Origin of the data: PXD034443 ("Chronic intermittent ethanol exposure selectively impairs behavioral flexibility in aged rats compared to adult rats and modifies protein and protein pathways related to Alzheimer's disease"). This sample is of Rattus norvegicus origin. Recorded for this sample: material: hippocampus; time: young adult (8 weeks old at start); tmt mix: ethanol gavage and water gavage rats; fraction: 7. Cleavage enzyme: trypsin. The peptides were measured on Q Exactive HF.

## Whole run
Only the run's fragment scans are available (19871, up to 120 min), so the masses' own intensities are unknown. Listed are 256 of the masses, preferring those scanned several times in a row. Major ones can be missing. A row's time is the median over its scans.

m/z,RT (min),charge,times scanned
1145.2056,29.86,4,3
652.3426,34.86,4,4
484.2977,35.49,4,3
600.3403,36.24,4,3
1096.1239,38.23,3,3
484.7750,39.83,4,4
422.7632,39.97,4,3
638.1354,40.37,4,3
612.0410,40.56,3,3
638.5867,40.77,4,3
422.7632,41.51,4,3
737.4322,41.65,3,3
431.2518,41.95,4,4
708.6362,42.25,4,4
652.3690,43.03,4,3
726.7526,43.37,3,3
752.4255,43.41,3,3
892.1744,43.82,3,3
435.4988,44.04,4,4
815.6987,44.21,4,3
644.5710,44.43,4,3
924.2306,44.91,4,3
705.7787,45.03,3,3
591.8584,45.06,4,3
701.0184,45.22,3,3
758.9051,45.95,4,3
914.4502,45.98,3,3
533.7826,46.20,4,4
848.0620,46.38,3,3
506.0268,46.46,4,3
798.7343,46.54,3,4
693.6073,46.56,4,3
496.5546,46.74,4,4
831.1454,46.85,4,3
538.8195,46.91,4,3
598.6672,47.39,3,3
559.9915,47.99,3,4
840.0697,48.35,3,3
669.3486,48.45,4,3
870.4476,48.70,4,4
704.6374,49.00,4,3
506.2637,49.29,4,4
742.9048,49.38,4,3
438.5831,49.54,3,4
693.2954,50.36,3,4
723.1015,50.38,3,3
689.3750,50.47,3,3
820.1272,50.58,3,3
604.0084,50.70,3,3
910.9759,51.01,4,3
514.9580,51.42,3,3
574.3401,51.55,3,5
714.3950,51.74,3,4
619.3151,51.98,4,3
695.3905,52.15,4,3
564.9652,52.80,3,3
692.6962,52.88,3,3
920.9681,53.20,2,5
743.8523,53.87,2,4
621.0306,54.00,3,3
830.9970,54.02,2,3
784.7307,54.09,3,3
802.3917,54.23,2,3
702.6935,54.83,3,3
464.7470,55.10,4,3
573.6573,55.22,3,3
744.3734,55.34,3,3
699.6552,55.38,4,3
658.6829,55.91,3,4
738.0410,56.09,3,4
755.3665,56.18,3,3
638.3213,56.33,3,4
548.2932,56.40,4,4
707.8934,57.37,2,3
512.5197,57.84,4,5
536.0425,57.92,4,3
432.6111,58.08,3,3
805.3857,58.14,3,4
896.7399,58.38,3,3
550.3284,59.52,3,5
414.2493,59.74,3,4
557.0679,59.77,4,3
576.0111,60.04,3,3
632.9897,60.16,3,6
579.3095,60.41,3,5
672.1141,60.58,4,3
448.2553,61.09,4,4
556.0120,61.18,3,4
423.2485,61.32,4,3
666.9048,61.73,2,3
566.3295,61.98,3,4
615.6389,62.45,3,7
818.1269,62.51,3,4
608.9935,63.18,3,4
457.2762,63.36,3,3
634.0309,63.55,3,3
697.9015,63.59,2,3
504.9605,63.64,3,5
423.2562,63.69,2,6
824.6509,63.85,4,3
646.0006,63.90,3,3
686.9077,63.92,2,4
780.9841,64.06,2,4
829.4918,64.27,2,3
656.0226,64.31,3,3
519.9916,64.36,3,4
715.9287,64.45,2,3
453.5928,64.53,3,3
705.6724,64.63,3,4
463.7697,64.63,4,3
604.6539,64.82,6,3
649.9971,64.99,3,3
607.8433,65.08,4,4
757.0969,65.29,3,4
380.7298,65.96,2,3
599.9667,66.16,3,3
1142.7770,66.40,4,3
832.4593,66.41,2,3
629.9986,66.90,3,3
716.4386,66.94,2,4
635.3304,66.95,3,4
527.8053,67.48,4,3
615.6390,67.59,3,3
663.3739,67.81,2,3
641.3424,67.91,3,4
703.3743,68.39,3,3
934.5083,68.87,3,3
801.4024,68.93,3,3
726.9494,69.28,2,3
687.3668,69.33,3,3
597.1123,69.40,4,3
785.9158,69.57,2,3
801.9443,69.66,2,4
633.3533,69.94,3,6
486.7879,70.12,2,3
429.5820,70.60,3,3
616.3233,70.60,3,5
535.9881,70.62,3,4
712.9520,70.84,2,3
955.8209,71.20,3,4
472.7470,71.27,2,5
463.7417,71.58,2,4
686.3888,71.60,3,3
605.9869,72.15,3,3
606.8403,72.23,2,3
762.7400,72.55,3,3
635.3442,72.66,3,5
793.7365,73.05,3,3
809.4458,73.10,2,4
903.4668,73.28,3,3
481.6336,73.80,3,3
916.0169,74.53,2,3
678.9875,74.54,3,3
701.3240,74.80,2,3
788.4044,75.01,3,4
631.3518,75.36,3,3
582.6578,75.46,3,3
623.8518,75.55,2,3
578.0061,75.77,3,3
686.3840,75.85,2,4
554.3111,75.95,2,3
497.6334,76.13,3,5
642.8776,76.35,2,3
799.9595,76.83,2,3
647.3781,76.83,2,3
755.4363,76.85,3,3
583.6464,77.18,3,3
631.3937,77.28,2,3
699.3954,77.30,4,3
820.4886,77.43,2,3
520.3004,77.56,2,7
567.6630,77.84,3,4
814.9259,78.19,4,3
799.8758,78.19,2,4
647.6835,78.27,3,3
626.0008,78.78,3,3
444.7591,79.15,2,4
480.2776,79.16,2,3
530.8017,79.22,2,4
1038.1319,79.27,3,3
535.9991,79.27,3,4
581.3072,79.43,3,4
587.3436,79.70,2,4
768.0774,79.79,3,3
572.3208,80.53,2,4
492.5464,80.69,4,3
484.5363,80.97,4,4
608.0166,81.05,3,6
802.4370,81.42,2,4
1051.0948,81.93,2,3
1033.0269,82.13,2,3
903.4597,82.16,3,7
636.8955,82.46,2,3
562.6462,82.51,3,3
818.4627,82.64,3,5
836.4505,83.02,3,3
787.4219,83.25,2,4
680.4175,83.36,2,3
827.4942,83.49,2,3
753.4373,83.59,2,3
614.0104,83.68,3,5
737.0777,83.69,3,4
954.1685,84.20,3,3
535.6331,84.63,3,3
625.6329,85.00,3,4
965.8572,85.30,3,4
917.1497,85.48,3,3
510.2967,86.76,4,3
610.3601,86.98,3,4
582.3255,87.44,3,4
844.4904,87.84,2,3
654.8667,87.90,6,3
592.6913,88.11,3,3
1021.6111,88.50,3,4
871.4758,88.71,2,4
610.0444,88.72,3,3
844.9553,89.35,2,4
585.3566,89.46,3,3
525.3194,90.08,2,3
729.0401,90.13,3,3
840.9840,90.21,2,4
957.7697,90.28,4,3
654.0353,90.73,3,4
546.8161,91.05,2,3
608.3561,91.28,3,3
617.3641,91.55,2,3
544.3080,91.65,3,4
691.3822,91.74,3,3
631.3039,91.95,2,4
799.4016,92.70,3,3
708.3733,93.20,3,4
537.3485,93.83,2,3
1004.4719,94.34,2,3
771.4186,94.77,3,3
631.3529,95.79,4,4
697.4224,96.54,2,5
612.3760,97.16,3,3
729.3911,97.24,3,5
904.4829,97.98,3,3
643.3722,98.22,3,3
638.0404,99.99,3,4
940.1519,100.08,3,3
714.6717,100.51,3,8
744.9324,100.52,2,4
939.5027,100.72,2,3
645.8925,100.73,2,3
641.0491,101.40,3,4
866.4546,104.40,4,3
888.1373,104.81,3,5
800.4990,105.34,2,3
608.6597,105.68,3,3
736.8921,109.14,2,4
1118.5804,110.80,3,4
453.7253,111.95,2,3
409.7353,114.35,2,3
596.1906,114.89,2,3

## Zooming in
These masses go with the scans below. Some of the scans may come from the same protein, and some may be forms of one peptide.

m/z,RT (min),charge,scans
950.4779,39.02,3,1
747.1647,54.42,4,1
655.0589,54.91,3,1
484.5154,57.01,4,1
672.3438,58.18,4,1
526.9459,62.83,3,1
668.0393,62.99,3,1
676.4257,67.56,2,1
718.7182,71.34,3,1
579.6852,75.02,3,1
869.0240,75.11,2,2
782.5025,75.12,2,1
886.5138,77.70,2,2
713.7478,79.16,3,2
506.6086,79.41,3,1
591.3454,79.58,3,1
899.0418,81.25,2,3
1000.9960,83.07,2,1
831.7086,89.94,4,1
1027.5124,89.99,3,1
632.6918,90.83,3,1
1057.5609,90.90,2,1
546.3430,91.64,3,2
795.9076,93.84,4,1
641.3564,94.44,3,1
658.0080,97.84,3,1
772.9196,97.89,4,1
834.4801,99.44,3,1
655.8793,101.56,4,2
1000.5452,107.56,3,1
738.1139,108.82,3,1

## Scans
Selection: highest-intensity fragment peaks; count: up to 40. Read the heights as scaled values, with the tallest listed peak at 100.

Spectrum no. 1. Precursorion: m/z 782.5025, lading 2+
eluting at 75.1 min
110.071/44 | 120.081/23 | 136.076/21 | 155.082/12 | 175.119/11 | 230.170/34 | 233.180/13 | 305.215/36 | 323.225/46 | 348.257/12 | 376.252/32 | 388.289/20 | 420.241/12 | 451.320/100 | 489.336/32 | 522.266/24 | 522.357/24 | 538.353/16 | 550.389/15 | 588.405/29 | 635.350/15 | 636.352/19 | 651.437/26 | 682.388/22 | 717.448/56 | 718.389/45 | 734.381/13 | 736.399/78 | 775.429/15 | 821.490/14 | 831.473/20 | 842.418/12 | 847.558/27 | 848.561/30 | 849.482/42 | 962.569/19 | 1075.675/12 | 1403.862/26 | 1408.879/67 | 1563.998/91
Putative peptide: (tmtpro)-AIVEPVTVK(tmtpro) [firm]
Fragment annotation: [(451.320, "y1"), (550.389, "y2"), (651.437, "y3"), (847.558, "y5"), (1075.675, "y7"), (376.252, "b1"), (489.336, "b2"), (588.405, "b3"), (717.448, "b4"), (348.257, "a1"), (1563.998, "parent"), (305.215, "tag ion"), (848.561, "y5 isotope")]

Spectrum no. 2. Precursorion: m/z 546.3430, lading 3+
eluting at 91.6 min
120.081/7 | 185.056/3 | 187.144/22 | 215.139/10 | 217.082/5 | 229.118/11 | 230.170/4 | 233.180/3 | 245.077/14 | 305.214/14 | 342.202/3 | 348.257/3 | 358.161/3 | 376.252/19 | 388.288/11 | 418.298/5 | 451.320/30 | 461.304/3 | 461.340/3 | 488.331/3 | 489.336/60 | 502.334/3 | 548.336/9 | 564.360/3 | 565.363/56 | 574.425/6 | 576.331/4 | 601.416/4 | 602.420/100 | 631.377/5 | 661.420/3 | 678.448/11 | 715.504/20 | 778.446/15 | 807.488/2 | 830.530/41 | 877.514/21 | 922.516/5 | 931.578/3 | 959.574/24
Putative peptide: (tmtpro)-ALLIDELNK(tmtpro) [firm]
Fragment annotation: [(451.320, "y1"), (565.363, "y2"), (678.448, "y3"), (807.488, "y4"), (922.516, "y5"), (376.252, "b1"), (489.336, "b2"), (602.420, "b3"), (715.504, "b4"), (830.530, "b5"), (959.574, "b6"), (548.336, "y2-NH3"), (661.420, "y3-NH3"), (348.257, "a1"), (461.340, "a2"), (574.425, "a3"), (931.578, "a6"), (217.082, "int. DE-CO"), (229.118, "int. ID"), (245.077, "int. DE"), (342.202, "int. LID"), (358.161, "int. IDE"), (305.214, "tag ion")]

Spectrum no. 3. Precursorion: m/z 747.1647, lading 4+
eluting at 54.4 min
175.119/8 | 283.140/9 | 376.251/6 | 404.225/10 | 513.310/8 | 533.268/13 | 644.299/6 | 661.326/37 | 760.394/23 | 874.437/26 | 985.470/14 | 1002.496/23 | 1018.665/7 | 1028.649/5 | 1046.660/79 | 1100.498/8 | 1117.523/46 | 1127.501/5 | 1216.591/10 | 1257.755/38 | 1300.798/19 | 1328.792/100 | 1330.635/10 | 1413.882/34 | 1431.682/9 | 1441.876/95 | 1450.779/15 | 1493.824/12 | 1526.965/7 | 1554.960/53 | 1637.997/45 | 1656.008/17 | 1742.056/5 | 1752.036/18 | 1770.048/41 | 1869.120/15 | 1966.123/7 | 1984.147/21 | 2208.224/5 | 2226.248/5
Putative peptide: (tmtpro)-AHTK(tmtpro)PNALLTNVDQNVQETQR [firm]
Fragment annotation: [(175.119, "y1"), (404.225, "y3"), (533.268, "y4"), (661.326, "y5"), (760.394, "y6"), (874.437, "y7"), (1002.496, "y8"), (1117.523, "y9"), (1216.591, "y10"), (1330.635, "y11"), (1431.682, "y12"), (376.251, "b1"), (513.310, "b2"), (1046.660, "b4"), (1257.755, "b6"), (1328.792, "b7"), (1441.876, "b8"), (1554.960, "b9"), (1656.008, "b10"), (1770.048, "b11"), (1869.120, "b12"), (1984.147, "b13"), (2226.248, "b15"), (644.299, "y5-NH3"), (985.470, "y8-NH3"), (1100.498, "y9-NH3"), (1028.649, "b4-H2O"), (1637.997, "b10-H2O"), (1752.036, "b11-H2O"), (1966.123, "b13-H2O"), (2208.224, "b15-H2O"), (1018.665, "a4"), (1300.798, "a7"), (1413.882, "a8"), (1526.965, "a9"), (1742.056, "a11"), (283.140, "int. PNA")]

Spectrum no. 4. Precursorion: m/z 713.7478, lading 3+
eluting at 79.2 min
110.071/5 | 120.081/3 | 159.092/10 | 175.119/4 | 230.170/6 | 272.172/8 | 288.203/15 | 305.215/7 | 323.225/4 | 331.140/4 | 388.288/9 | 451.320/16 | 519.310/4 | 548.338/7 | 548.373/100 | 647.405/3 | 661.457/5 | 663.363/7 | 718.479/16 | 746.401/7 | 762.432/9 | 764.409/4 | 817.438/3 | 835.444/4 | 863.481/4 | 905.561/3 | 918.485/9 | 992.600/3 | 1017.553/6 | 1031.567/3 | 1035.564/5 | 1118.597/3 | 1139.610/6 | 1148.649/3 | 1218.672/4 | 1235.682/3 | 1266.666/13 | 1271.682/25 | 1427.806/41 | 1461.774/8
Putative peptide: VDK(tmtpro)DTATLSWGLPK(tmtpro) [firm]
Fragment annotation: [(451.320, "y1"), (548.373, "y2"), (661.457, "y3"), (718.479, "y4"), (647.405, "b3"), (762.432, "b4"), (863.481, "b5"), (1035.564, "b7"), (1148.649, "b8"), (1235.682, "b9"), (1017.553, "b7-H2O"), (331.140, "int. SWG"), (548.338, "int. DK(tmtpro)"), (663.363, "int. DK(tmtpro)D"), (764.409, "int. DK(tmtpro)DT"), (159.092, "imm(W)"), (305.215, "tag ion")]

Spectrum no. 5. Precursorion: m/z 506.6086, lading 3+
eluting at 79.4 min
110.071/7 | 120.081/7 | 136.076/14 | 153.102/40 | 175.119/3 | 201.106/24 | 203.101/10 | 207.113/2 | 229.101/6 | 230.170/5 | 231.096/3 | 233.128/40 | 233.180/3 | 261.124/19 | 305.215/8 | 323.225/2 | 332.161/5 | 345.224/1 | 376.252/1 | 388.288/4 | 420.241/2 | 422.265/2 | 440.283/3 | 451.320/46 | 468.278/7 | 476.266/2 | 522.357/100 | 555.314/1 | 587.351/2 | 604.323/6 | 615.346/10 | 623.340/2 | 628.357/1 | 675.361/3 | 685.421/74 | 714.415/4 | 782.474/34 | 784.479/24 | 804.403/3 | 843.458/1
Putative peptide: (tmtpro)-YFVEAGAMAVR [good]
Fragment annotation: [(175.119, "y1"), (345.224, "y3"), (476.266, "y4"), (604.323, "y6"), (675.361, "y7"), (804.403, "y8"), (468.278, "b1"), (615.346, "b2"), (714.415, "b3"), (843.458, "b4"), (440.283, "a1"), (587.351, "a2"), (120.081, "imm(F)"), (136.076, "imm(Y)"), (305.215, "tag ion")]

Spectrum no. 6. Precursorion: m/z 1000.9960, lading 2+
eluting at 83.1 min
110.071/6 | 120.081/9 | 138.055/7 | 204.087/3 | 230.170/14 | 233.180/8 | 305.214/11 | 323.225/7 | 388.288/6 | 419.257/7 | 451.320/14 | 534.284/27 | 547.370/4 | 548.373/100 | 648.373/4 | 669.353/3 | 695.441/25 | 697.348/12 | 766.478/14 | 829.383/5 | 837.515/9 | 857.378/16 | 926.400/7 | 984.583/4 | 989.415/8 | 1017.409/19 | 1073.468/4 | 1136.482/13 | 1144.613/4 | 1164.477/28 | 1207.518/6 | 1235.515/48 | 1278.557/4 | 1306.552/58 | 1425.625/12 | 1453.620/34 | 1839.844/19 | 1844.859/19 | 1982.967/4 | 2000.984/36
Putative peptide: (tmtpro)-NDYC(cam)C(cam)FAAFPK(tmtpro) [firm]
Fragment annotation: [(451.320, "y1"), (548.373, "y2"), (695.441, "y3"), (766.478, "y4"), (837.515, "y5"), (984.583, "y6"), (1144.613, "y7"), (419.257, "b1"), (534.284, "b2"), (697.348, "b3"), (857.378, "b4"), (1017.409, "b5"), (1164.477, "b6"), (1235.515, "b7"), (1306.552, "b8"), (1453.620, "b9"), (669.353, "a3"), (829.383, "a4"), (989.415, "a5"), (1136.482, "a6"), (1207.518, "a7"), (1278.557, "a8"), (1425.625, "a9"), (2000.984, "parent"), (120.081, "imm(F)"), (305.214, "tag ion")]

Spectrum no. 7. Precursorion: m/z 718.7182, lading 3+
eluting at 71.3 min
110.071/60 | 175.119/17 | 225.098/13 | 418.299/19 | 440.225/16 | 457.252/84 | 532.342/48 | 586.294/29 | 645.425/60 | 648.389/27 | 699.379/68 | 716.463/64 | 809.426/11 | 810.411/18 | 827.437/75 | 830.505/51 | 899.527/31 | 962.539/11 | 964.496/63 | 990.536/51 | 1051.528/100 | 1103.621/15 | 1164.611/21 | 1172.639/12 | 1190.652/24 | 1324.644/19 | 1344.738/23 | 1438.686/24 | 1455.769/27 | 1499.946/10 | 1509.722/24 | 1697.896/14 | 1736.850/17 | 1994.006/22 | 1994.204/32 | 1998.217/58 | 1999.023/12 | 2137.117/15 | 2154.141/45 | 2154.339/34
Putative peptide: (tmtpro)-INLANC(cam)ISHQIEPANR [firm]
Fragment annotation: [(175.119, "y1"), (457.252, "y4"), (586.294, "y5"), (699.379, "y6"), (827.437, "y7"), (964.496, "y8"), (1051.528, "y9"), (1164.611, "y10"), (1324.644, "y11"), (1438.686, "y12"), (1509.722, "y13"), (1736.850, "y15"), (418.299, "b1"), (532.342, "b2"), (645.425, "b3"), (716.463, "b4"), (830.505, "b5"), (990.536, "b6"), (1103.621, "b7"), (1190.652, "b8"), (1455.769, "b10"), (1697.896, "b12"), (440.225, "y4-NH3"), (809.426, "y7-H2O"), (810.411, "y7-NH3"), (1172.639, "b8-H2O"), (962.539, "a6"), (2154.141, "parent"), (225.098, "int. SH"), (110.071, "imm(H)")]

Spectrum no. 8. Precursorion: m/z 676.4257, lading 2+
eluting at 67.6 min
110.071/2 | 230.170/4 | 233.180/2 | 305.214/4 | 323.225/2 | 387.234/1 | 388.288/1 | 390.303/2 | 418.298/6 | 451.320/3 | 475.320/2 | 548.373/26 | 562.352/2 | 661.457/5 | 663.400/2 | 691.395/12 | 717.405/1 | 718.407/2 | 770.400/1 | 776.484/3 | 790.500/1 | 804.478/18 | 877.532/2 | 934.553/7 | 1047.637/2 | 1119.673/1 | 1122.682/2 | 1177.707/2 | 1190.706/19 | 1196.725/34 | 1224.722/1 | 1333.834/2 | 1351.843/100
Putative peptide: (tmtpro)-LGSELPK(tmtpro) [firm]
Fragment annotation: [(451.320, "y1"), (548.373, "y2"), (661.457, "y3"), (790.500, "y4"), (877.532, "y5"), (934.553, "y6"), (418.298, "b1"), (475.320, "b2"), (562.352, "b3"), (691.395, "b4"), (804.478, "b5"), (390.303, "a1"), (663.400, "a4"), (776.484, "a5"), (1351.843, "parent"), (305.214, "tag ion")]

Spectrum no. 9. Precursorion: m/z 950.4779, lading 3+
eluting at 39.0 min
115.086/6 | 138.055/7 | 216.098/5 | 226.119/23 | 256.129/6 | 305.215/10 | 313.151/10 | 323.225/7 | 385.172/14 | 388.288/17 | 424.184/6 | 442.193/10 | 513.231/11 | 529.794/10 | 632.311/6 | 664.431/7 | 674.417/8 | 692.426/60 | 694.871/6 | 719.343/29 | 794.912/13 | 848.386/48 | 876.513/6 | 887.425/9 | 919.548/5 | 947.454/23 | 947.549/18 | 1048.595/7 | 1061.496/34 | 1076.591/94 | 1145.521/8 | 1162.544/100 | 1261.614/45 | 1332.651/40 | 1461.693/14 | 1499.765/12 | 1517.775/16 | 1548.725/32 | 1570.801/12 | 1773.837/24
Putative peptide: TGTK(tmtpro)PSAEPQSEAVTNVESQNTNR [firm]
Fragment annotation: [(632.311, "y5"), (719.343, "y6"), (848.386, "y7"), (947.454, "y8"), (1061.496, "y9"), (1162.544, "y10"), (1261.614, "y11"), (1332.651, "y12"), (1461.693, "y13"), (1548.725, "y14"), (1773.837, "y16"), (887.425, "y16++"), (692.426, "b4"), (876.513, "b6"), (947.549, "b7"), (1076.591, "b8"), (694.871, "b11++"), (1517.775, "b12"), (794.912, "b13++"), (1145.521, "y10-NH3"), (674.417, "b4-H2O"), (529.794, "b8-H2O++"), (1499.765, "b12-H2O"), (1570.801, "b13-H2O"), (664.431, "a4"), (919.548, "a7"), (1048.595, "a8"), (216.098, "int. QS"), (226.119, "int. PQ"), (256.129, "int. PSA"), (313.151, "int. PQS"), (385.172, "int. PSAE"), (442.193, "int. EPQS"), (513.231, "int. PQSEA"), (305.215, "tag ion")]

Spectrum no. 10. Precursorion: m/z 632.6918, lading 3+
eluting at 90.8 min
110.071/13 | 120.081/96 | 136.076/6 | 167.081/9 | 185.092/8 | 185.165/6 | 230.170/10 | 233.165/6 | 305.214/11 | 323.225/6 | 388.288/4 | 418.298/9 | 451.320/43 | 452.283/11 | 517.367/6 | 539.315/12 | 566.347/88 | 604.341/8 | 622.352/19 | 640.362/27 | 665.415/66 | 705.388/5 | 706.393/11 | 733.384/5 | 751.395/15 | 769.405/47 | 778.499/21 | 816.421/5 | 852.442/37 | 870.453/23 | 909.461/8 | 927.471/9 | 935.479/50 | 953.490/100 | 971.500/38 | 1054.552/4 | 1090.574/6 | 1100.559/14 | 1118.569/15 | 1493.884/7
Putative peptide: (tmtpro)-FSTETTFLVDK(tmtpro) [firm]
Fragment annotation: [(451.320, "y1"), (566.347, "y2"), (665.415, "y3"), (778.499, "y4"), (452.283, "b1"), (539.315, "b2"), (640.362, "b3"), (769.405, "b4"), (870.453, "b5"), (971.500, "b6"), (1118.569, "b7"), (622.352, "b3-H2O"), (751.395, "b4-H2O"), (852.442, "b5-H2O"), (953.490, "b6-H2O"), (1100.559, "b7-H2O"), (1090.574, "a7"), (120.081, "imm(F)"), (305.214, "tag ion")]

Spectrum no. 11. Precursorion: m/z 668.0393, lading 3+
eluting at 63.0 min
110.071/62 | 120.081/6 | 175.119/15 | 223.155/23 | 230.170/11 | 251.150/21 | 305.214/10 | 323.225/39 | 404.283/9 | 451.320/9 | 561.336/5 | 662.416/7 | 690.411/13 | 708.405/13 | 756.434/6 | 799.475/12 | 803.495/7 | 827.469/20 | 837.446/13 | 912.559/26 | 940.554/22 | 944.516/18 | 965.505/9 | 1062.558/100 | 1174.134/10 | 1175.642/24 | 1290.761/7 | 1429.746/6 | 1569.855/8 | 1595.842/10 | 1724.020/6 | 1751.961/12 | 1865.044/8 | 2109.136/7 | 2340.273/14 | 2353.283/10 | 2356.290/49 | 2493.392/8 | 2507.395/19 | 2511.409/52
Putative peptide: (tmtpro)-HLNSALPQEFATLTR [firm]
Fragment annotation: [(175.119, "y1"), (561.336, "y5"), (708.405, "y6"), (837.446, "y7"), (965.505, "y8"), (1062.558, "y9"), (1175.642, "y10"), (756.434, "b4"), (827.469, "b5"), (940.554, "b6"), (1429.746, "y13-H2O"), (1595.842, "b12-H2O"), (799.475, "a5"), (912.559, "a6"), (110.071, "imm(H)"), (120.081, "imm(F)"), (305.214, "tag ion")]

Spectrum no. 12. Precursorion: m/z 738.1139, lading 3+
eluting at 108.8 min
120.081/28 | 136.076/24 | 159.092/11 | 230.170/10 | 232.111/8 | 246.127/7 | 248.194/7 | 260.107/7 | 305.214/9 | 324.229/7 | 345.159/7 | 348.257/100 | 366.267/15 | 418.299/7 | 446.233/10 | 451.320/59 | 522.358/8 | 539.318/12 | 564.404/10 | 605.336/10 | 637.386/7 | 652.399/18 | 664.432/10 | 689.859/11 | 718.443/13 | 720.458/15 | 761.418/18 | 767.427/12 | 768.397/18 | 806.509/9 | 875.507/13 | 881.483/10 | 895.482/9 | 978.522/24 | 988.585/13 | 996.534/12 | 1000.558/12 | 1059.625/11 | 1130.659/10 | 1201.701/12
Putative peptide: none found

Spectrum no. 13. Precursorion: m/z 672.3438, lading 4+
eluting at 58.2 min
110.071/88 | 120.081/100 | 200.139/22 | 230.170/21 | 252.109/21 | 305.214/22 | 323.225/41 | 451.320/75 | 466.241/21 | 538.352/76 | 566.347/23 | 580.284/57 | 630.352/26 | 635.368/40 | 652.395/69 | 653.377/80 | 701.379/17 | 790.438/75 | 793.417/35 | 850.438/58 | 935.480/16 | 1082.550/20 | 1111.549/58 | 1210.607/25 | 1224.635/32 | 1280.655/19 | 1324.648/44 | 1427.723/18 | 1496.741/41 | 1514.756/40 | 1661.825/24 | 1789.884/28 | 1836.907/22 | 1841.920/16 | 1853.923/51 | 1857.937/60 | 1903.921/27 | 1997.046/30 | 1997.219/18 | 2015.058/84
Putative peptide: (tmtpro)-NLTHNPPSDFSFQNMNSK(tmtpro) [firm]
Fragment annotation: [(451.320, "y1"), (538.352, "y2"), (652.395, "y3"), (1280.655, "b9"), (1427.723, "b10"), (1514.756, "b11"), (1661.825, "b12"), (1789.884, "b13"), (1903.921, "b14"), (635.368, "y3-NH3"), (1496.741, "b11-H2O"), (466.241, "int. LTHN"), (110.071, "imm(H)"), (120.081, "imm(F)"), (305.214, "tag ion")]
Probable co-eluting peptide: (tmtpro)-GPNGYGFNLHSDK(tmtpro), charge 3, m/z 672.03; its peaks: y2 566.347, b4 630.352, y3 653.377, y4 790.438, b5 793.417, b6 850.438, b8 1111.549, b9 1224.635

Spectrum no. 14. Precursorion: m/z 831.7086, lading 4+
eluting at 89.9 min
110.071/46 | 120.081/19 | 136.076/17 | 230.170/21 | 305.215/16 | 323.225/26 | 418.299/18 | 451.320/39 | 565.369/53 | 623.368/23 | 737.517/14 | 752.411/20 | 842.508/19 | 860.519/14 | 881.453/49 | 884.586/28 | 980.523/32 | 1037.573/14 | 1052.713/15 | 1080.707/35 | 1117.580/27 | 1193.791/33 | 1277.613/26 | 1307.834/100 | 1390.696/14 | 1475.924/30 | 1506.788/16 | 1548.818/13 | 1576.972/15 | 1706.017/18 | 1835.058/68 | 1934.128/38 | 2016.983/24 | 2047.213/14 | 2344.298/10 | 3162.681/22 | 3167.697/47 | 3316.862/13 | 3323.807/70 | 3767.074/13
Putative peptide: (tmtpro)-K(tmtpro)FPVLNPATEEVIC(cam)HVEEGDK(tmtpro) [tentative]; or (tmtpro)-K(tmtpro)FPVINPATEEVIC(cam)HVEEGDK(tmtpro) [speculative]
Fragment annotation for the leading candidate: [(451.320, "y1"), (623.368, "y3"), (752.411, "y4"), (881.453, "y5"), (980.523, "y6"), (1117.580, "y7"), (1277.613, "y8"), (1390.696, "y9"), (2016.983, "y15"), (737.517, "b1"), (884.586, "b2"), (1080.707, "b4"), (1193.791, "b5"), (1307.834, "b6"), (1475.924, "b8"), (1576.972, "b9"), (1706.017, "b10"), (1835.058, "b11"), (1934.128, "b12"), (2047.213, "b13"), (2344.298, "b15"), (1052.713, "a4"), (3323.807, "parent"), (110.071, "imm(H)"), (120.081, "imm(F)"), (305.215, "tag ion")]

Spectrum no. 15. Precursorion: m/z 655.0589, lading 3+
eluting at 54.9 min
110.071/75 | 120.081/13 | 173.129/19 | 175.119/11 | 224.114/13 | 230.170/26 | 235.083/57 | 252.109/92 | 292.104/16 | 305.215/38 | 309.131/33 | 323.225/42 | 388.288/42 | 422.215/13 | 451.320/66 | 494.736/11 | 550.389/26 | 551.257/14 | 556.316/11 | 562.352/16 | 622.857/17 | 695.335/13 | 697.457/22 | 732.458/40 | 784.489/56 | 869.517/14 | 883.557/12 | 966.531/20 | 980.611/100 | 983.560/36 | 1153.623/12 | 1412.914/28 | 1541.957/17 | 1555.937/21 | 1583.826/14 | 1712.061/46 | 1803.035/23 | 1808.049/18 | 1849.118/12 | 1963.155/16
Putative peptide: NHGLEK(tmtpro)PVSFVK(tmtpro) [firm]
Fragment annotation: [(451.320, "y1"), (550.389, "y2"), (697.457, "y3"), (784.489, "y4"), (883.557, "y5"), (980.611, "y6"), (1412.914, "y7"), (1541.957, "y8"), (1712.061, "y10"), (1849.118, "y11"), (252.109, "b2"), (309.131, "b3"), (422.215, "b4"), (551.257, "b5"), (983.560, "b6"), (235.083, "b2-NH3"), (292.104, "b3-NH3"), (966.531, "b6-NH3"), (224.114, "a2"), (1963.155, "parent"), (562.352, "int. EK(tmtpro)"), (732.458, "int. GLEK(tmtpro)"), (110.071, "imm(H)"), (120.081, "imm(F)"), (305.215, "tag ion")]

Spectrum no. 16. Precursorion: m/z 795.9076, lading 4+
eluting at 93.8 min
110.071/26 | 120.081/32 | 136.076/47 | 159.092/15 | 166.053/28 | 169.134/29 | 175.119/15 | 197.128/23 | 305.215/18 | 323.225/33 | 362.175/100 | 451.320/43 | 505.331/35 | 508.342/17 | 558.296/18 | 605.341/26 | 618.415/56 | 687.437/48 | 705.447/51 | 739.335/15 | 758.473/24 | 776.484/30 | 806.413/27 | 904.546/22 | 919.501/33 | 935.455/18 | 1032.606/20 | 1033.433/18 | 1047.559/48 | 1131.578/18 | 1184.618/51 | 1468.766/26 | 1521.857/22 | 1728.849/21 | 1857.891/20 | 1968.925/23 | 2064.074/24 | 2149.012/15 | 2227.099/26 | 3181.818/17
Putative peptide: (tmtpro)-SLLSAQQYQEMEGNLHQLSNPLGYR [firm]
Fragment annotation: [(175.119, "y1"), (605.341, "y5"), (806.413, "y7"), (919.501, "y8"), (1047.559, "y9"), (1184.618, "y10"), (1468.766, "y13"), (1728.849, "y15"), (1857.891, "y16"), (2149.012, "y18"), (505.331, "b2"), (618.415, "b3"), (705.447, "b4"), (776.484, "b5"), (904.546, "b6"), (1032.606, "b7"), (1968.925, "y17-NH3"), (687.437, "b4-H2O"), (758.473, "b5-H2O"), (110.071, "imm(H)"), (136.076, "imm(Y)"), (305.215, "tag ion")]

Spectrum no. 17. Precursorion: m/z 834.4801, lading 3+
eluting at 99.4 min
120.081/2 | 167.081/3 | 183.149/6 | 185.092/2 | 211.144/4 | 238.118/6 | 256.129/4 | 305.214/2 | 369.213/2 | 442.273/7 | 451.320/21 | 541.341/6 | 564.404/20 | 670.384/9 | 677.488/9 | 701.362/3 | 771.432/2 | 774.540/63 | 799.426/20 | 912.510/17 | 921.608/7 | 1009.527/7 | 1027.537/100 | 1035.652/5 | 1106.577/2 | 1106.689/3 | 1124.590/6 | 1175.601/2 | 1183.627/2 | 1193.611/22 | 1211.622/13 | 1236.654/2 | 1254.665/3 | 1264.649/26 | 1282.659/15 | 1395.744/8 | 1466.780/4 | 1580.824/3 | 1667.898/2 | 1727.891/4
Putative peptide: (tmtpro)-HVEELDPSALANFPLLK(tmtpro) [firm]
Fragment annotation: [(451.320, "y1"), (564.404, "y2"), (677.488, "y3"), (774.540, "y4"), (921.608, "y5"), (1035.652, "y6"), (1106.689, "y7"), (442.273, "b1"), (541.341, "b2"), (670.384, "b3"), (799.426, "b4"), (912.510, "b5"), (1027.537, "b6"), (1124.590, "b7"), (1211.622, "b8"), (1282.659, "b9"), (1395.744, "b10"), (1466.780, "b11"), (1580.824, "b12"), (1727.891, "b13"), (1009.527, "b6-H2O"), (1106.577, "b7-H2O"), (1193.611, "b8-H2O"), (1264.649, "b9-H2O"), (771.432, "a4"), (1183.627, "a8"), (1254.665, "a9"), (167.081, "int. PS-H2O"), (183.149, "int. PL-CO"), (185.092, "int. PS"), (211.144, "int. PL"), (238.118, "int. PSA-H2O"), (256.129, "int. PSA"), (369.213, "int. PSAL"), (120.081, "imm(F)"), (305.214, "tag ion")]

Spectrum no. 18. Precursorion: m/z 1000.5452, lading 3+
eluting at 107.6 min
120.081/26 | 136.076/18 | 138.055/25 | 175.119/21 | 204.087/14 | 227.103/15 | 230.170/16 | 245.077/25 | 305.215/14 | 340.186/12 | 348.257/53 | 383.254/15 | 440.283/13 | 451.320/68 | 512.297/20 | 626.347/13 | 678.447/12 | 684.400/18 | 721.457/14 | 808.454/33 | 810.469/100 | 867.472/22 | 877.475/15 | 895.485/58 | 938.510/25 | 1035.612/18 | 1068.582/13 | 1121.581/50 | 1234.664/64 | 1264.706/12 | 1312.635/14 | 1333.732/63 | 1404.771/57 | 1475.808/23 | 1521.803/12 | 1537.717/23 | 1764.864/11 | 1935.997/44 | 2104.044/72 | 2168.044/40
Putative peptide: (tmtpro)-NEFLSPELVAAASAVADSLPFDK(tmtpro) [good]
Fragment annotation: [(451.320, "y1"), (810.469, "y4"), (808.454, "b4"), (895.485, "b5"), (1121.581, "b7"), (1234.664, "b8"), (1333.732, "b9"), (1404.771, "b10"), (1475.808, "b11"), (877.475, "b5-H2O"), (227.103, "int. PE"), (340.186, "int. PEL"), (120.081, "imm(F)"), (305.215, "tag ion")]

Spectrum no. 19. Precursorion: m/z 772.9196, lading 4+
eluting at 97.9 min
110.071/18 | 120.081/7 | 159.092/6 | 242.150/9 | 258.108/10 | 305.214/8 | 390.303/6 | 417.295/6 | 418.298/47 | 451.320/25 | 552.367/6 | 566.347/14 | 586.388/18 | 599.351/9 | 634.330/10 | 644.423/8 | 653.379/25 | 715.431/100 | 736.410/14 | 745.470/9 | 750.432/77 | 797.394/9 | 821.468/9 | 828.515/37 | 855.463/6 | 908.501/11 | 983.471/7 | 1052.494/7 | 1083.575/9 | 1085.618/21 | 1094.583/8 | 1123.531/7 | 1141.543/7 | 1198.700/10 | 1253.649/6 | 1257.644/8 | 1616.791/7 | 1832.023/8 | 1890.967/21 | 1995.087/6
Putative peptide: (tmtpro)-LPAELQELPGLTHQYWSAPSDK(tmtpro) [firm]
Fragment annotation: [(451.320, "y1"), (566.347, "y2"), (653.379, "y3"), (750.432, "y4"), (821.468, "y5"), (908.501, "y6"), (1094.583, "y7"), (1257.644, "y8"), (1890.967, "y14"), (418.298, "b1"), (586.388, "b3"), (715.431, "b4"), (828.515, "b5"), (1085.618, "b7"), (1198.700, "b8"), (1832.023, "b14"), (1995.087, "b15"), (1253.649, "b20-NH3++"), (390.303, "a1"), (242.150, "int. LQ"), (258.108, "int. QE"), (634.330, "int. PGLTHQ"), (110.071, "imm(H)"), (159.092, "imm(W)"), (305.214, "tag ion")]

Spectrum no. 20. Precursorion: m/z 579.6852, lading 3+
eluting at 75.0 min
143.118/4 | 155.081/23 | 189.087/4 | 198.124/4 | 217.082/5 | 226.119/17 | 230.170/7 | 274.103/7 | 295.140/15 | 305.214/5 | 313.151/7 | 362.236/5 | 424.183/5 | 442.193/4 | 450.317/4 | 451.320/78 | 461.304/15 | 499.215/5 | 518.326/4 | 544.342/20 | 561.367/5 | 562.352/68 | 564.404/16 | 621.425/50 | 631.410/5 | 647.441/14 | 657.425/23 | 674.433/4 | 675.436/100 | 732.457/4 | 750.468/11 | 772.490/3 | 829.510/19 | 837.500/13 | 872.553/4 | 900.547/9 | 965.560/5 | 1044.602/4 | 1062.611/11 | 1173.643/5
Putative peptide: (tmtpro)-GVTLPGASEGIK(tmtpro) [firm]
Fragment annotation: [(451.320, "y1"), (564.404, "y2"), (621.425, "y3"), (750.468, "y4"), (837.500, "y5"), (965.560, "y7"), (1062.611, "y8"), (362.236, "b1"), (461.304, "b2"), (562.352, "b3"), (675.436, "b4"), (772.490, "b5"), (829.510, "b6"), (900.547, "b7"), (1173.643, "b10"), (732.457, "y4-H2O"), (1044.602, "y8-H2O"), (544.342, "b3-H2O"), (657.425, "b4-H2O"), (647.441, "a4"), (872.553, "a7"), (155.081, "int. PG"), (189.087, "int. SE-CO"), (217.082, "int. SE"), (226.119, "int. PGA"), (274.103, "int. SEG"), (313.151, "int. PGAS"), (442.193, "int. PGASE"), (499.215, "int. PGASEG"), (305.214, "tag ion")]

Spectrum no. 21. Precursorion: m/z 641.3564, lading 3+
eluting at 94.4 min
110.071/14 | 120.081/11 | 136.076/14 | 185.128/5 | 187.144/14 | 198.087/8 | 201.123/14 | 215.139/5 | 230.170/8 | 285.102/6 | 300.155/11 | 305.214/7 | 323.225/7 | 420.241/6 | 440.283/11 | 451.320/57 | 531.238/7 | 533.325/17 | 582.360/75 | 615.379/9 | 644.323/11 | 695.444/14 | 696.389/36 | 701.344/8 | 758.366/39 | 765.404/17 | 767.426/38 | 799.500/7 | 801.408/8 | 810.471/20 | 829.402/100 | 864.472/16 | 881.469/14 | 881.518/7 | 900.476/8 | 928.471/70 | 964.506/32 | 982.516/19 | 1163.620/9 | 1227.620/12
Putative peptide: HM(ox)VFLGGAVLADIMK(tmtpro) [good]
Fragment annotation: [(451.320, "y1"), (582.360, "y2"), (695.444, "y3"), (810.471, "y4"), (285.102, "b2"), (531.238, "b4"), (644.323, "b5"), (701.344, "b6"), (758.366, "b7"), (829.402, "b8"), (928.471, "b9"), (1227.620, "b12"), (765.404, "b8-CH4SO"), (864.472, "b9-CH4SO"), (1163.620, "b12-CH4SO"), (801.408, "a8"), (900.476, "a9"), (185.128, "int. LA"), (300.155, "int. LAD"), (110.071, "imm(H)"), (120.081, "imm(F)"), (305.214, "tag ion")]

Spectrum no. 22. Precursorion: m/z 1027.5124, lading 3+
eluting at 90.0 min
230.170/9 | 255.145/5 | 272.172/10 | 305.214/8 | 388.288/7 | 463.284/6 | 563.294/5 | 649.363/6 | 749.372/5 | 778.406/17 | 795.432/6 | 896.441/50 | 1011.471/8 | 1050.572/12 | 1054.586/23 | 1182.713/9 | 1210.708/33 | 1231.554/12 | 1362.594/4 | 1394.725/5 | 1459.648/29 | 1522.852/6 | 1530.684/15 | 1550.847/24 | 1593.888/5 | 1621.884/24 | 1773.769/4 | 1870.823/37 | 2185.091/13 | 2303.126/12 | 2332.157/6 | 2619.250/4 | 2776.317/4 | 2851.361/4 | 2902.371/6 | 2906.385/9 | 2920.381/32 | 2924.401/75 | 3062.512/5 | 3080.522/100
Putative peptide: (tmtpro)-GTWEK(tmtpro)PGGEAPMGYDFWYQPR [firm]
Fragment annotation: [(272.172, "y2"), (563.294, "y4"), (749.372, "y5"), (896.441, "y6"), (1011.471, "y7"), (1231.554, "y9"), (1362.594, "y10"), (1459.648, "y11"), (1530.684, "y12"), (1773.769, "y15"), (1870.823, "y16"), (2303.126, "y17"), (463.284, "b2"), (649.363, "b3"), (778.406, "b4"), (1210.708, "b5"), (1550.847, "b9"), (1621.884, "b10"), (2185.091, "b15"), (2332.157, "b16"), (255.145, "y2-NH3"), (1182.713, "a5"), (1522.852, "a9"), (1593.888, "a10"), (3080.522, "parent"), (305.214, "tag ion")]

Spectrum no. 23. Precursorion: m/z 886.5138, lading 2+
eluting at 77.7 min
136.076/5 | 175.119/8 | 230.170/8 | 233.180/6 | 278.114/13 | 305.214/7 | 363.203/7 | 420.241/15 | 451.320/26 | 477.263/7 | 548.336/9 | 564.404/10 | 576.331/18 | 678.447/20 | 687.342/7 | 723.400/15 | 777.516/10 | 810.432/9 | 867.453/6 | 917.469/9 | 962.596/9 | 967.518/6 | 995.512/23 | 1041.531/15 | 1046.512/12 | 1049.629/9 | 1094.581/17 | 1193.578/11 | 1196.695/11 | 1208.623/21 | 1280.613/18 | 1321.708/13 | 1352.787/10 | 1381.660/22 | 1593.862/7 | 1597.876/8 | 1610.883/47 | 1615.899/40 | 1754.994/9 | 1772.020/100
Putative peptide: (tmtpro)-N(deam)GVFSGQVNIK(tmtpro) [firm]
Fragment annotation: [(451.320, "y1"), (564.404, "y2"), (678.447, "y3"), (777.516, "y4"), (962.596, "y6"), (1049.629, "y7"), (1196.695, "y8"), (1352.787, "y10"), (420.241, "b1"), (477.263, "b2"), (576.331, "b3"), (723.400, "b4"), (810.432, "b5"), (867.453, "b6"), (995.512, "b7"), (1094.581, "b8"), (1208.623, "b9"), (1321.708, "b10"), (548.336, "a3"), (967.518, "a7"), (1772.020, "parent"), (305.214, "tag ion")]

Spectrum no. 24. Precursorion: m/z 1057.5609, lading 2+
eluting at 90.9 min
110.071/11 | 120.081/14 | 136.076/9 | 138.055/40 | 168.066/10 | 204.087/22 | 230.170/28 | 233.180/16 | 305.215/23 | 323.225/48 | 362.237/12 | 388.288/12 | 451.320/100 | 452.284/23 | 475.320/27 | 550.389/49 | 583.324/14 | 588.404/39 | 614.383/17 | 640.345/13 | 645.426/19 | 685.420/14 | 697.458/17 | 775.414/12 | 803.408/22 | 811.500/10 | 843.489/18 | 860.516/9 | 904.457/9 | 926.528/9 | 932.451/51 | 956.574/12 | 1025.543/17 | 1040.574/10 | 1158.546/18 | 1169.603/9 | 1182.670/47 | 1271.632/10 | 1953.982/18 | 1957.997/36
Putative peptide: (tmtpro)-FMGYEPELGTAYK(tmtpro) [firm]
Fragment annotation: [(451.320, "y1"), (614.383, "y2"), (685.420, "y3"), (843.489, "y5"), (956.574, "y6"), (1182.670, "y8"), (452.284, "b1"), (583.324, "b2"), (640.345, "b3"), (803.408, "b4"), (932.451, "b5"), (1158.546, "b7"), (1271.632, "b8"), (775.414, "a4"), (904.457, "a5"), (120.081, "imm(F)"), (136.076, "imm(Y)"), (305.215, "tag ion")]

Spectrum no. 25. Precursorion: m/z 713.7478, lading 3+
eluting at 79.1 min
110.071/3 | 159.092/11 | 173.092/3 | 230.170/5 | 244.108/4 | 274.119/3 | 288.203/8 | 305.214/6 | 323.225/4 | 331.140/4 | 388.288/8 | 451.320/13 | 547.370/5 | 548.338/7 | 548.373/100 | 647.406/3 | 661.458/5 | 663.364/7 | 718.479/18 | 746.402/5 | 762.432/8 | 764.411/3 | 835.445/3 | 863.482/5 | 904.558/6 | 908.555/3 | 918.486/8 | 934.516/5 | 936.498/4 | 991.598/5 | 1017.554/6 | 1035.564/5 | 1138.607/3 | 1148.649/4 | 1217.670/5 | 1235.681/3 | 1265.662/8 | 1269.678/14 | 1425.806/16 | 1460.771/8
The same precursor as scan 4 and at about the same time. Shared peaks include that scan's b5, b7, b8, b9, y1, y2, y3 and y4.
Putative peptide: VDK(tmtpro)DTATLSWGLPK(tmtpro) [firm]
Fragment annotation: [(451.320, "y1"), (548.373, "y2"), (661.458, "y3"), (718.479, "y4"), (904.558, "y5"), (991.598, "y6"), (647.406, "b3"), (762.432, "b4"), (863.482, "b5"), (934.516, "b6"), (1035.564, "b7"), (1148.649, "b8"), (1235.681, "b9"), (1017.554, "b7-H2O"), (1217.670, "b9-H2O"), (1460.771, "b11-H2O"), (173.092, "int. TA"), (244.108, "int. WG"), (274.119, "int. SW"), (331.140, "int. SWG"), (548.338, "int. DK(tmtpro)"), (663.364, "int. DK(tmtpro)D"), (764.411, "int. DK(tmtpro)DT"), (159.092, "imm(W)"), (305.214, "tag ion")]

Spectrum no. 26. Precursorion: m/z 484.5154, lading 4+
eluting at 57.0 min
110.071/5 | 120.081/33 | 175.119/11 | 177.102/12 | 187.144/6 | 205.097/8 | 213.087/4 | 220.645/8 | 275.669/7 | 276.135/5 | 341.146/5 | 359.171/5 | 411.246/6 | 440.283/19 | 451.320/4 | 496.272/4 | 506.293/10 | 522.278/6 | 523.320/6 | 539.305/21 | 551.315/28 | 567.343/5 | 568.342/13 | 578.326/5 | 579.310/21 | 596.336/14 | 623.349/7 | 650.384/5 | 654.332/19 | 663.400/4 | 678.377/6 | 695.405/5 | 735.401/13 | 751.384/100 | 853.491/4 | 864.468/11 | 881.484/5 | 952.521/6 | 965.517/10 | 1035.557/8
Putative peptide: (tmtpro)-QYVGFATLPN(deam)QVHR [firm]
Fragment annotation: [(175.119, "y1"), (411.246, "y3"), (539.305, "y4"), (654.332, "y5"), (751.384, "y6"), (864.468, "y7"), (965.517, "y8"), (596.336, "b2"), (695.405, "b3"), (522.278, "y4-NH3"), (578.326, "b2-H2O"), (579.310, "b2-NH3"), (678.377, "b3-NH3"), (735.401, "b4-NH3"), (881.484, "b5-H2O"), (952.521, "b6-H2O"), (568.342, "a2"), (177.102, "int. GF-CO"), (205.097, "int. GF"), (213.087, "int. PN(deam)"), (276.135, "int. GFA"), (341.146, "int. PN(deam)Q"), (110.071, "imm(H)"), (120.081, "imm(F)")]

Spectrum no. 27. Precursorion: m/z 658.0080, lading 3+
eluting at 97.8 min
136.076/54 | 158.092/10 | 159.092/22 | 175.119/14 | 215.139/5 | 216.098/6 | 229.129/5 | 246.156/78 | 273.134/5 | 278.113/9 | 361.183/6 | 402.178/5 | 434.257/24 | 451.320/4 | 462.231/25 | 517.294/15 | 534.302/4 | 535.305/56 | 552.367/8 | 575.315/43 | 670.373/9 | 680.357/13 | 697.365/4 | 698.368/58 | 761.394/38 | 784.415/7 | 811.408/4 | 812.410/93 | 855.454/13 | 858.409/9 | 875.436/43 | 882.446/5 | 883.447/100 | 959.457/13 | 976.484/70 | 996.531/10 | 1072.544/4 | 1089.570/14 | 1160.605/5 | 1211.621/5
Putative peptide: (tmtpro)-ETYNALTNWLTDAR [firm]
Fragment annotation: [(175.119, "y1"), (246.156, "y2"), (361.183, "y3"), (462.231, "y4"), (575.315, "y5"), (761.394, "y6"), (875.436, "y7"), (976.484, "y8"), (1089.570, "y9"), (1160.605, "y10"), (434.257, "b1"), (535.305, "b2"), (698.368, "b3"), (812.410, "b4"), (883.447, "b5"), (996.531, "b6"), (1211.621, "b8"), (158.092, "y1-NH3"), (229.129, "y2-NH3"), (858.409, "y7-NH3"), (959.457, "y8-NH3"), (1072.544, "y9-NH3"), (517.294, "b2-H2O"), (680.357, "b3-H2O"), (670.373, "a3"), (784.415, "a4"), (855.454, "a5"), (215.139, "int. LT"), (216.098, "int. TN"), (278.113, "int. YN"), (402.178, "int. TNW"), (136.076, "imm(Y)"), (159.092, "imm(W)")]

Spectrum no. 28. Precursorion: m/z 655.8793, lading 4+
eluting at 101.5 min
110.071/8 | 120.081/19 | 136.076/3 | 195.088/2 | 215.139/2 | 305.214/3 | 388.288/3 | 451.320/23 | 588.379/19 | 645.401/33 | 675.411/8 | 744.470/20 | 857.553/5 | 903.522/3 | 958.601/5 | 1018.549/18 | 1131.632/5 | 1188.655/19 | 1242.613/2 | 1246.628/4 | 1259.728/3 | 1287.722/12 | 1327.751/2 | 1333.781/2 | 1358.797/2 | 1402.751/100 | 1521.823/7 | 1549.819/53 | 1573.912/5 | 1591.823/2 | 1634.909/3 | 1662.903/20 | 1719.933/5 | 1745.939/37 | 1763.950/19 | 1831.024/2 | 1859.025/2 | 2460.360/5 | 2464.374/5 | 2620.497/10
Putative peptide: (tmtpro)-RVDVEDLGVDFLTIVGHK(tmtpro) [firm]
Fragment annotation: [(451.320, "y1"), (588.379, "y2"), (645.401, "y3"), (744.470, "y4"), (857.553, "y5"), (958.601, "y6"), (1333.781, "y9"), (675.411, "b3"), (903.522, "b5"), (1018.549, "b6"), (1131.632, "b7"), (1188.655, "b8"), (1287.722, "b9"), (1402.751, "b10"), (1549.819, "b11"), (1662.903, "b12"), (1763.950, "b13"), (1745.939, "b13-H2O"), (1859.025, "b14-H2O"), (1259.728, "a9"), (1521.823, "a11"), (1634.909, "a12"), (2620.497, "parent"), (195.088, "int. GH"), (215.139, "int. LT"), (110.071, "imm(H)"), (120.081, "imm(F)"), (305.214, "tag ion")]

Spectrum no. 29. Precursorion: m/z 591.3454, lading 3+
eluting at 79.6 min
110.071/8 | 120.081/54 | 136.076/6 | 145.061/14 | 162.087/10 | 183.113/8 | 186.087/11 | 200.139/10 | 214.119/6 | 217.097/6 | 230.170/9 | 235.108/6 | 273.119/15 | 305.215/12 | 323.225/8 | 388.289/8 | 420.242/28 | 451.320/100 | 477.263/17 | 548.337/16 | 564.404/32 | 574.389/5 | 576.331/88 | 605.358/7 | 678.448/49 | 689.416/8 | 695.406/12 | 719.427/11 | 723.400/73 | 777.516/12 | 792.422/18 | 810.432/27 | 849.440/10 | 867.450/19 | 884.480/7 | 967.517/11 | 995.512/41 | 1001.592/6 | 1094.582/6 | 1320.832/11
Same neutral mass as scan 23, at another charge, but 2 min later. Recurring here: scan 23's b5, b6, b7, b8, y1, y2, y3 and y4.
Putative peptide: (tmtpro)-N(deam)GVFSGQVNIK(tmtpro) [firm]
Fragment annotation: [(451.320, "y1"), (564.404, "y2"), (678.448, "y3"), (777.516, "y4"), (420.242, "b1"), (477.263, "b2"), (576.331, "b3"), (723.400, "b4"), (810.432, "b5"), (867.450, "b6"), (995.512, "b7"), (1094.582, "b8"), (792.422, "b5-H2O"), (849.440, "b6-H2O"), (548.337, "a3"), (695.406, "a4"), (967.517, "a7"), (145.061, "int. SG"), (186.087, "int. GQ"), (214.119, "int. VN"), (217.097, "int. FS-H2O"), (235.108, "int. FS"), (273.119, "int. SGQ"), (120.081, "imm(F)"), (305.215, "tag ion")]

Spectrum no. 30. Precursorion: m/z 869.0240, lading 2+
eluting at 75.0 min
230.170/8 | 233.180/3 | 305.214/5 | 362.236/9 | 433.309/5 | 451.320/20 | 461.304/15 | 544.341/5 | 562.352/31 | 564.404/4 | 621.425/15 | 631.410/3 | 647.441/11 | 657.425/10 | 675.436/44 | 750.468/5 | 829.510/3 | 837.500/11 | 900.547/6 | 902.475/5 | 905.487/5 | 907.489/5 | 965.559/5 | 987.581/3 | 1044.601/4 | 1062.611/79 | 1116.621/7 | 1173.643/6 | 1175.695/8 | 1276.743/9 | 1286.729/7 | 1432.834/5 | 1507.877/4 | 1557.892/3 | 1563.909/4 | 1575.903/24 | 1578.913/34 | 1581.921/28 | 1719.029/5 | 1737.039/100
The same neutral mass as scan 20, in a different charge state and at about the same time. The peaks in common include that scan's b10, y1, y2, y3, y4, y5, y7 and y8.
Putative peptide: (tmtpro)-GVTLPGASEGIK(tmtpro) [firm]
Fragment annotation: [(451.320, "y1"), (564.404, "y2"), (621.425, "y3"), (750.468, "y4"), (837.500, "y5"), (965.559, "y7"), (1062.611, "y8"), (1175.695, "y9"), (1276.743, "y10"), (362.236, "b1"), (461.304, "b2"), (562.352, "b3"), (675.436, "b4"), (829.510, "b6"), (900.547, "b7"), (987.581, "b8"), (1116.621, "b9"), (1173.643, "b10"), (1286.729, "b11"), (1044.601, "y8-H2O"), (544.341, "b3-H2O"), (657.425, "b4-H2O"), (433.309, "a2"), (647.441, "a4"), (1737.039, "parent"), (305.214, "tag ion")]

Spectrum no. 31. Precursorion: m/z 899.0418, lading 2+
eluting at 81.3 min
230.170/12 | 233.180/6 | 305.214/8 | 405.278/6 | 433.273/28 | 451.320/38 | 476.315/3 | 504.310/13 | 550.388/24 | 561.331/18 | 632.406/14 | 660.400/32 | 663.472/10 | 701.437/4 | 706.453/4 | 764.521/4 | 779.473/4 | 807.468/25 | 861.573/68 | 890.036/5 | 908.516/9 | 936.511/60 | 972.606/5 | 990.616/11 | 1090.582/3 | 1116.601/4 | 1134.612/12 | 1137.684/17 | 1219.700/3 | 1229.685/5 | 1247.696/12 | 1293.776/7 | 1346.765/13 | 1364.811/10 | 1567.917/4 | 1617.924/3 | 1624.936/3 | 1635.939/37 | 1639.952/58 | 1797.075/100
Putative peptide: (tmtpro)-QAGVFEPTIVK(tmtpro) [firm]
Fragment annotation: [(451.320, "y1"), (550.388, "y2"), (663.472, "y3"), (764.521, "y4"), (861.573, "y5"), (990.616, "y6"), (1137.684, "y7"), (1293.776, "y9"), (1364.811, "y10"), (433.273, "b1"), (504.310, "b2"), (561.331, "b3"), (660.400, "b4"), (807.468, "b5"), (936.511, "b6"), (1134.612, "b8"), (1247.696, "b9"), (1346.765, "b10"), (972.606, "y6-H2O"), (1116.601, "b8-H2O"), (1229.685, "b9-H2O"), (405.278, "a1"), (476.315, "a2"), (632.406, "a4"), (779.473, "a5"), (908.516, "a6"), (1219.700, "a9"), (890.036, "parent-H2O++"), (1797.075, "parent"), (305.214, "tag ion")]

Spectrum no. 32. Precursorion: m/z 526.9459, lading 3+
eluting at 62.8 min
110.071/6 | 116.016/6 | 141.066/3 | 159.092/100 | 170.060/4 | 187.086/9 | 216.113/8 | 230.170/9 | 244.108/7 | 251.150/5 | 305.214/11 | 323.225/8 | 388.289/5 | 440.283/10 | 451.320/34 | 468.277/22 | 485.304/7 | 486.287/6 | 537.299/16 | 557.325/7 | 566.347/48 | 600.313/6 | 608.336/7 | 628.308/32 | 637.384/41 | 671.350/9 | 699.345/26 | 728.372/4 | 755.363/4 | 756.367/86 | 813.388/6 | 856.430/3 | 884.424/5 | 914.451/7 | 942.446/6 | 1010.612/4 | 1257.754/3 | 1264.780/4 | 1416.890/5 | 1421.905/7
Putative peptide: (tmtpro)-YC(cam)AGWADK(tmtpro) [firm]
Fragment annotation: [(451.320, "y1"), (566.347, "y2"), (637.384, "y3"), (468.277, "b1"), (628.308, "b2"), (699.345, "b3"), (756.367, "b4"), (942.446, "b5"), (440.283, "a1"), (600.313, "a2"), (671.350, "a3"), (728.372, "a4"), (914.451, "a5"), (216.113, "int. GW-CO"), (244.108, "int. GW"), (159.092, "imm(W)"), (305.214, "tag ion")]

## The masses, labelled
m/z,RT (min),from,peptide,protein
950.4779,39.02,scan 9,TGTK(tmtpro)PSAEPQSEAVTNVESQNTNR,Lrfn5
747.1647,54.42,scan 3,(tmtpro)-AHTK(tmtpro)PNALLTNVDQNVQETQR,Lrfn5
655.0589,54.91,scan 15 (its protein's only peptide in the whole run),NHGLEK(tmtpro)PVSFVK(tmtpro),Nbas (rests on one peptide)
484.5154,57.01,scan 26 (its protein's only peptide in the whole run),(tmtpro)-QYVGFATLPN(deam)QVHR,Septin5 (rests on one peptide)
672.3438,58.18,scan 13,(tmtpro)-NLTHNPPSDFSFQNMNSK(tmtpro),Stk38l
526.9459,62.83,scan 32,(tmtpro)-YC(cam)AGWADK(tmtpro),Aldh1a1
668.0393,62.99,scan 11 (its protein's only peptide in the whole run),(tmtpro)-HLNSALPQEFATLTR,Ppfia4 (rests on one peptide)
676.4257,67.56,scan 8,(tmtpro)-LGSELPK(tmtpro),Chl1
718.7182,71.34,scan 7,(tmtpro)-INLANC(cam)ISHQIEPANR,Anln
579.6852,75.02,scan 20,(tmtpro)-GVTLPGASEGIK(tmtpro),Slc6a11
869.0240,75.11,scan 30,(tmtpro)-GVTLPGASEGIK(tmtpro),Slc6a11
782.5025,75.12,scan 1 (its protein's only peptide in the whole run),(tmtpro)-AIVEPVTVK(tmtpro),Rel (rests on one peptide)
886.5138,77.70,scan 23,(tmtpro)-N(deam)GVFSGQVNIK(tmtpro),Anln
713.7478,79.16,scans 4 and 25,VDK(tmtpro)DTATLSWGLPK(tmtpro),Chl1
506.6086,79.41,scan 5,(tmtpro)-YFVEAGAMAVR,Tcp1
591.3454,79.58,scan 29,(tmtpro)-N(deam)GVFSGQVNIK(tmtpro),Anln
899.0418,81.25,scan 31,(tmtpro)-QAGVFEPTIVK(tmtpro),Tcp1
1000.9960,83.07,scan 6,(tmtpro)-NDYC(cam)C(cam)FAAFPK(tmtpro),Chl1
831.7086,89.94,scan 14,(tmtpro)-K(tmtpro)FPVLNPATEEVIC(cam)HVEEGDK(tmtpro) (I or L uncertain),Aldh1a1 (or a close relative)
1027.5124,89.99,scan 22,(tmtpro)-GTWEK(tmtpro)PGGEAPMGYDFWYQPR,Selenbp1
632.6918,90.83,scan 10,(tmtpro)-FSTETTFLVDK(tmtpro),Arcn1
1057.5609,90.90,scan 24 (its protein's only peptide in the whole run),(tmtpro)-FMGYEPELGTAYK(tmtpro),Spata2 (rests on one peptide)
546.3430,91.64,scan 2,(tmtpro)-ALLIDELNK(tmtpro),Anln
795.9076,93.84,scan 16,(tmtpro)-SLLSAQQYQEMEGNLHQLSNPLGYR,Prickle2
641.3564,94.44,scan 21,HM(ox)VFLGGAVLADIMK(tmtpro),Actr2
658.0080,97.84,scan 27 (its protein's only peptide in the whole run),(tmtpro)-ETYNALTNWLTDAR,Rab4a (rests on one peptide)
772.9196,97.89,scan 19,(tmtpro)-LPAELQELPGLTHQYWSAPSDK(tmtpro),Apex1
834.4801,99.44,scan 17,(tmtpro)-HVEELDPSALANFPLLK(tmtpro),Gsta3
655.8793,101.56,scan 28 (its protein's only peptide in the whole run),(tmtpro)-RVDVEDLGVDFLTIVGHK(tmtpro),Scly (rests on one peptide)
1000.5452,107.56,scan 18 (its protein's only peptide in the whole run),(tmtpro)-NEFLSPELVAAASAVADSLPFDK(tmtpro),Mrps31 (rests on one peptide)
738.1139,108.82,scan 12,not assigned,-

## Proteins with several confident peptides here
- Scans 2, 7, 23 and 29: 3 peptides of Anillin, actin binding protein (Anln, A0A8I6AE50). These scans cover residues 697-707, 761-769 and 1042-1057 of its 1134 residues.
- Scans 3 and 9: 2 peptides of Leucine-rich repeat and fibronectin type-III domain-containing protein 5 (Lrfn5, D4A1J9). These scans cover residues 647-670 and 695-715 of its 719 residues.
- Scans 4, 6, 8 and 25: 3 peptides of Neural cell adhesion molecule L1-like protein (Chl1, A0A8I5Y8T8). These scans cover residues 200-210, 277-283 and 927-940 of its 1209 residues.
- Scans 5 and 31: 2 peptides of T-complex protein 1 subunit alpha (Tcp1, P28480). These scans cover residues 299-309 and 500-510 of its 556 residues.
- Scans 14 and 32: 2 peptides of Aldehyde dehydrogenase 1A1 (Aldh1a1, P51647). These scans cover residues 37-57 and 132-139 of its 501 residues. 1 of the peptides could also come from a close relative.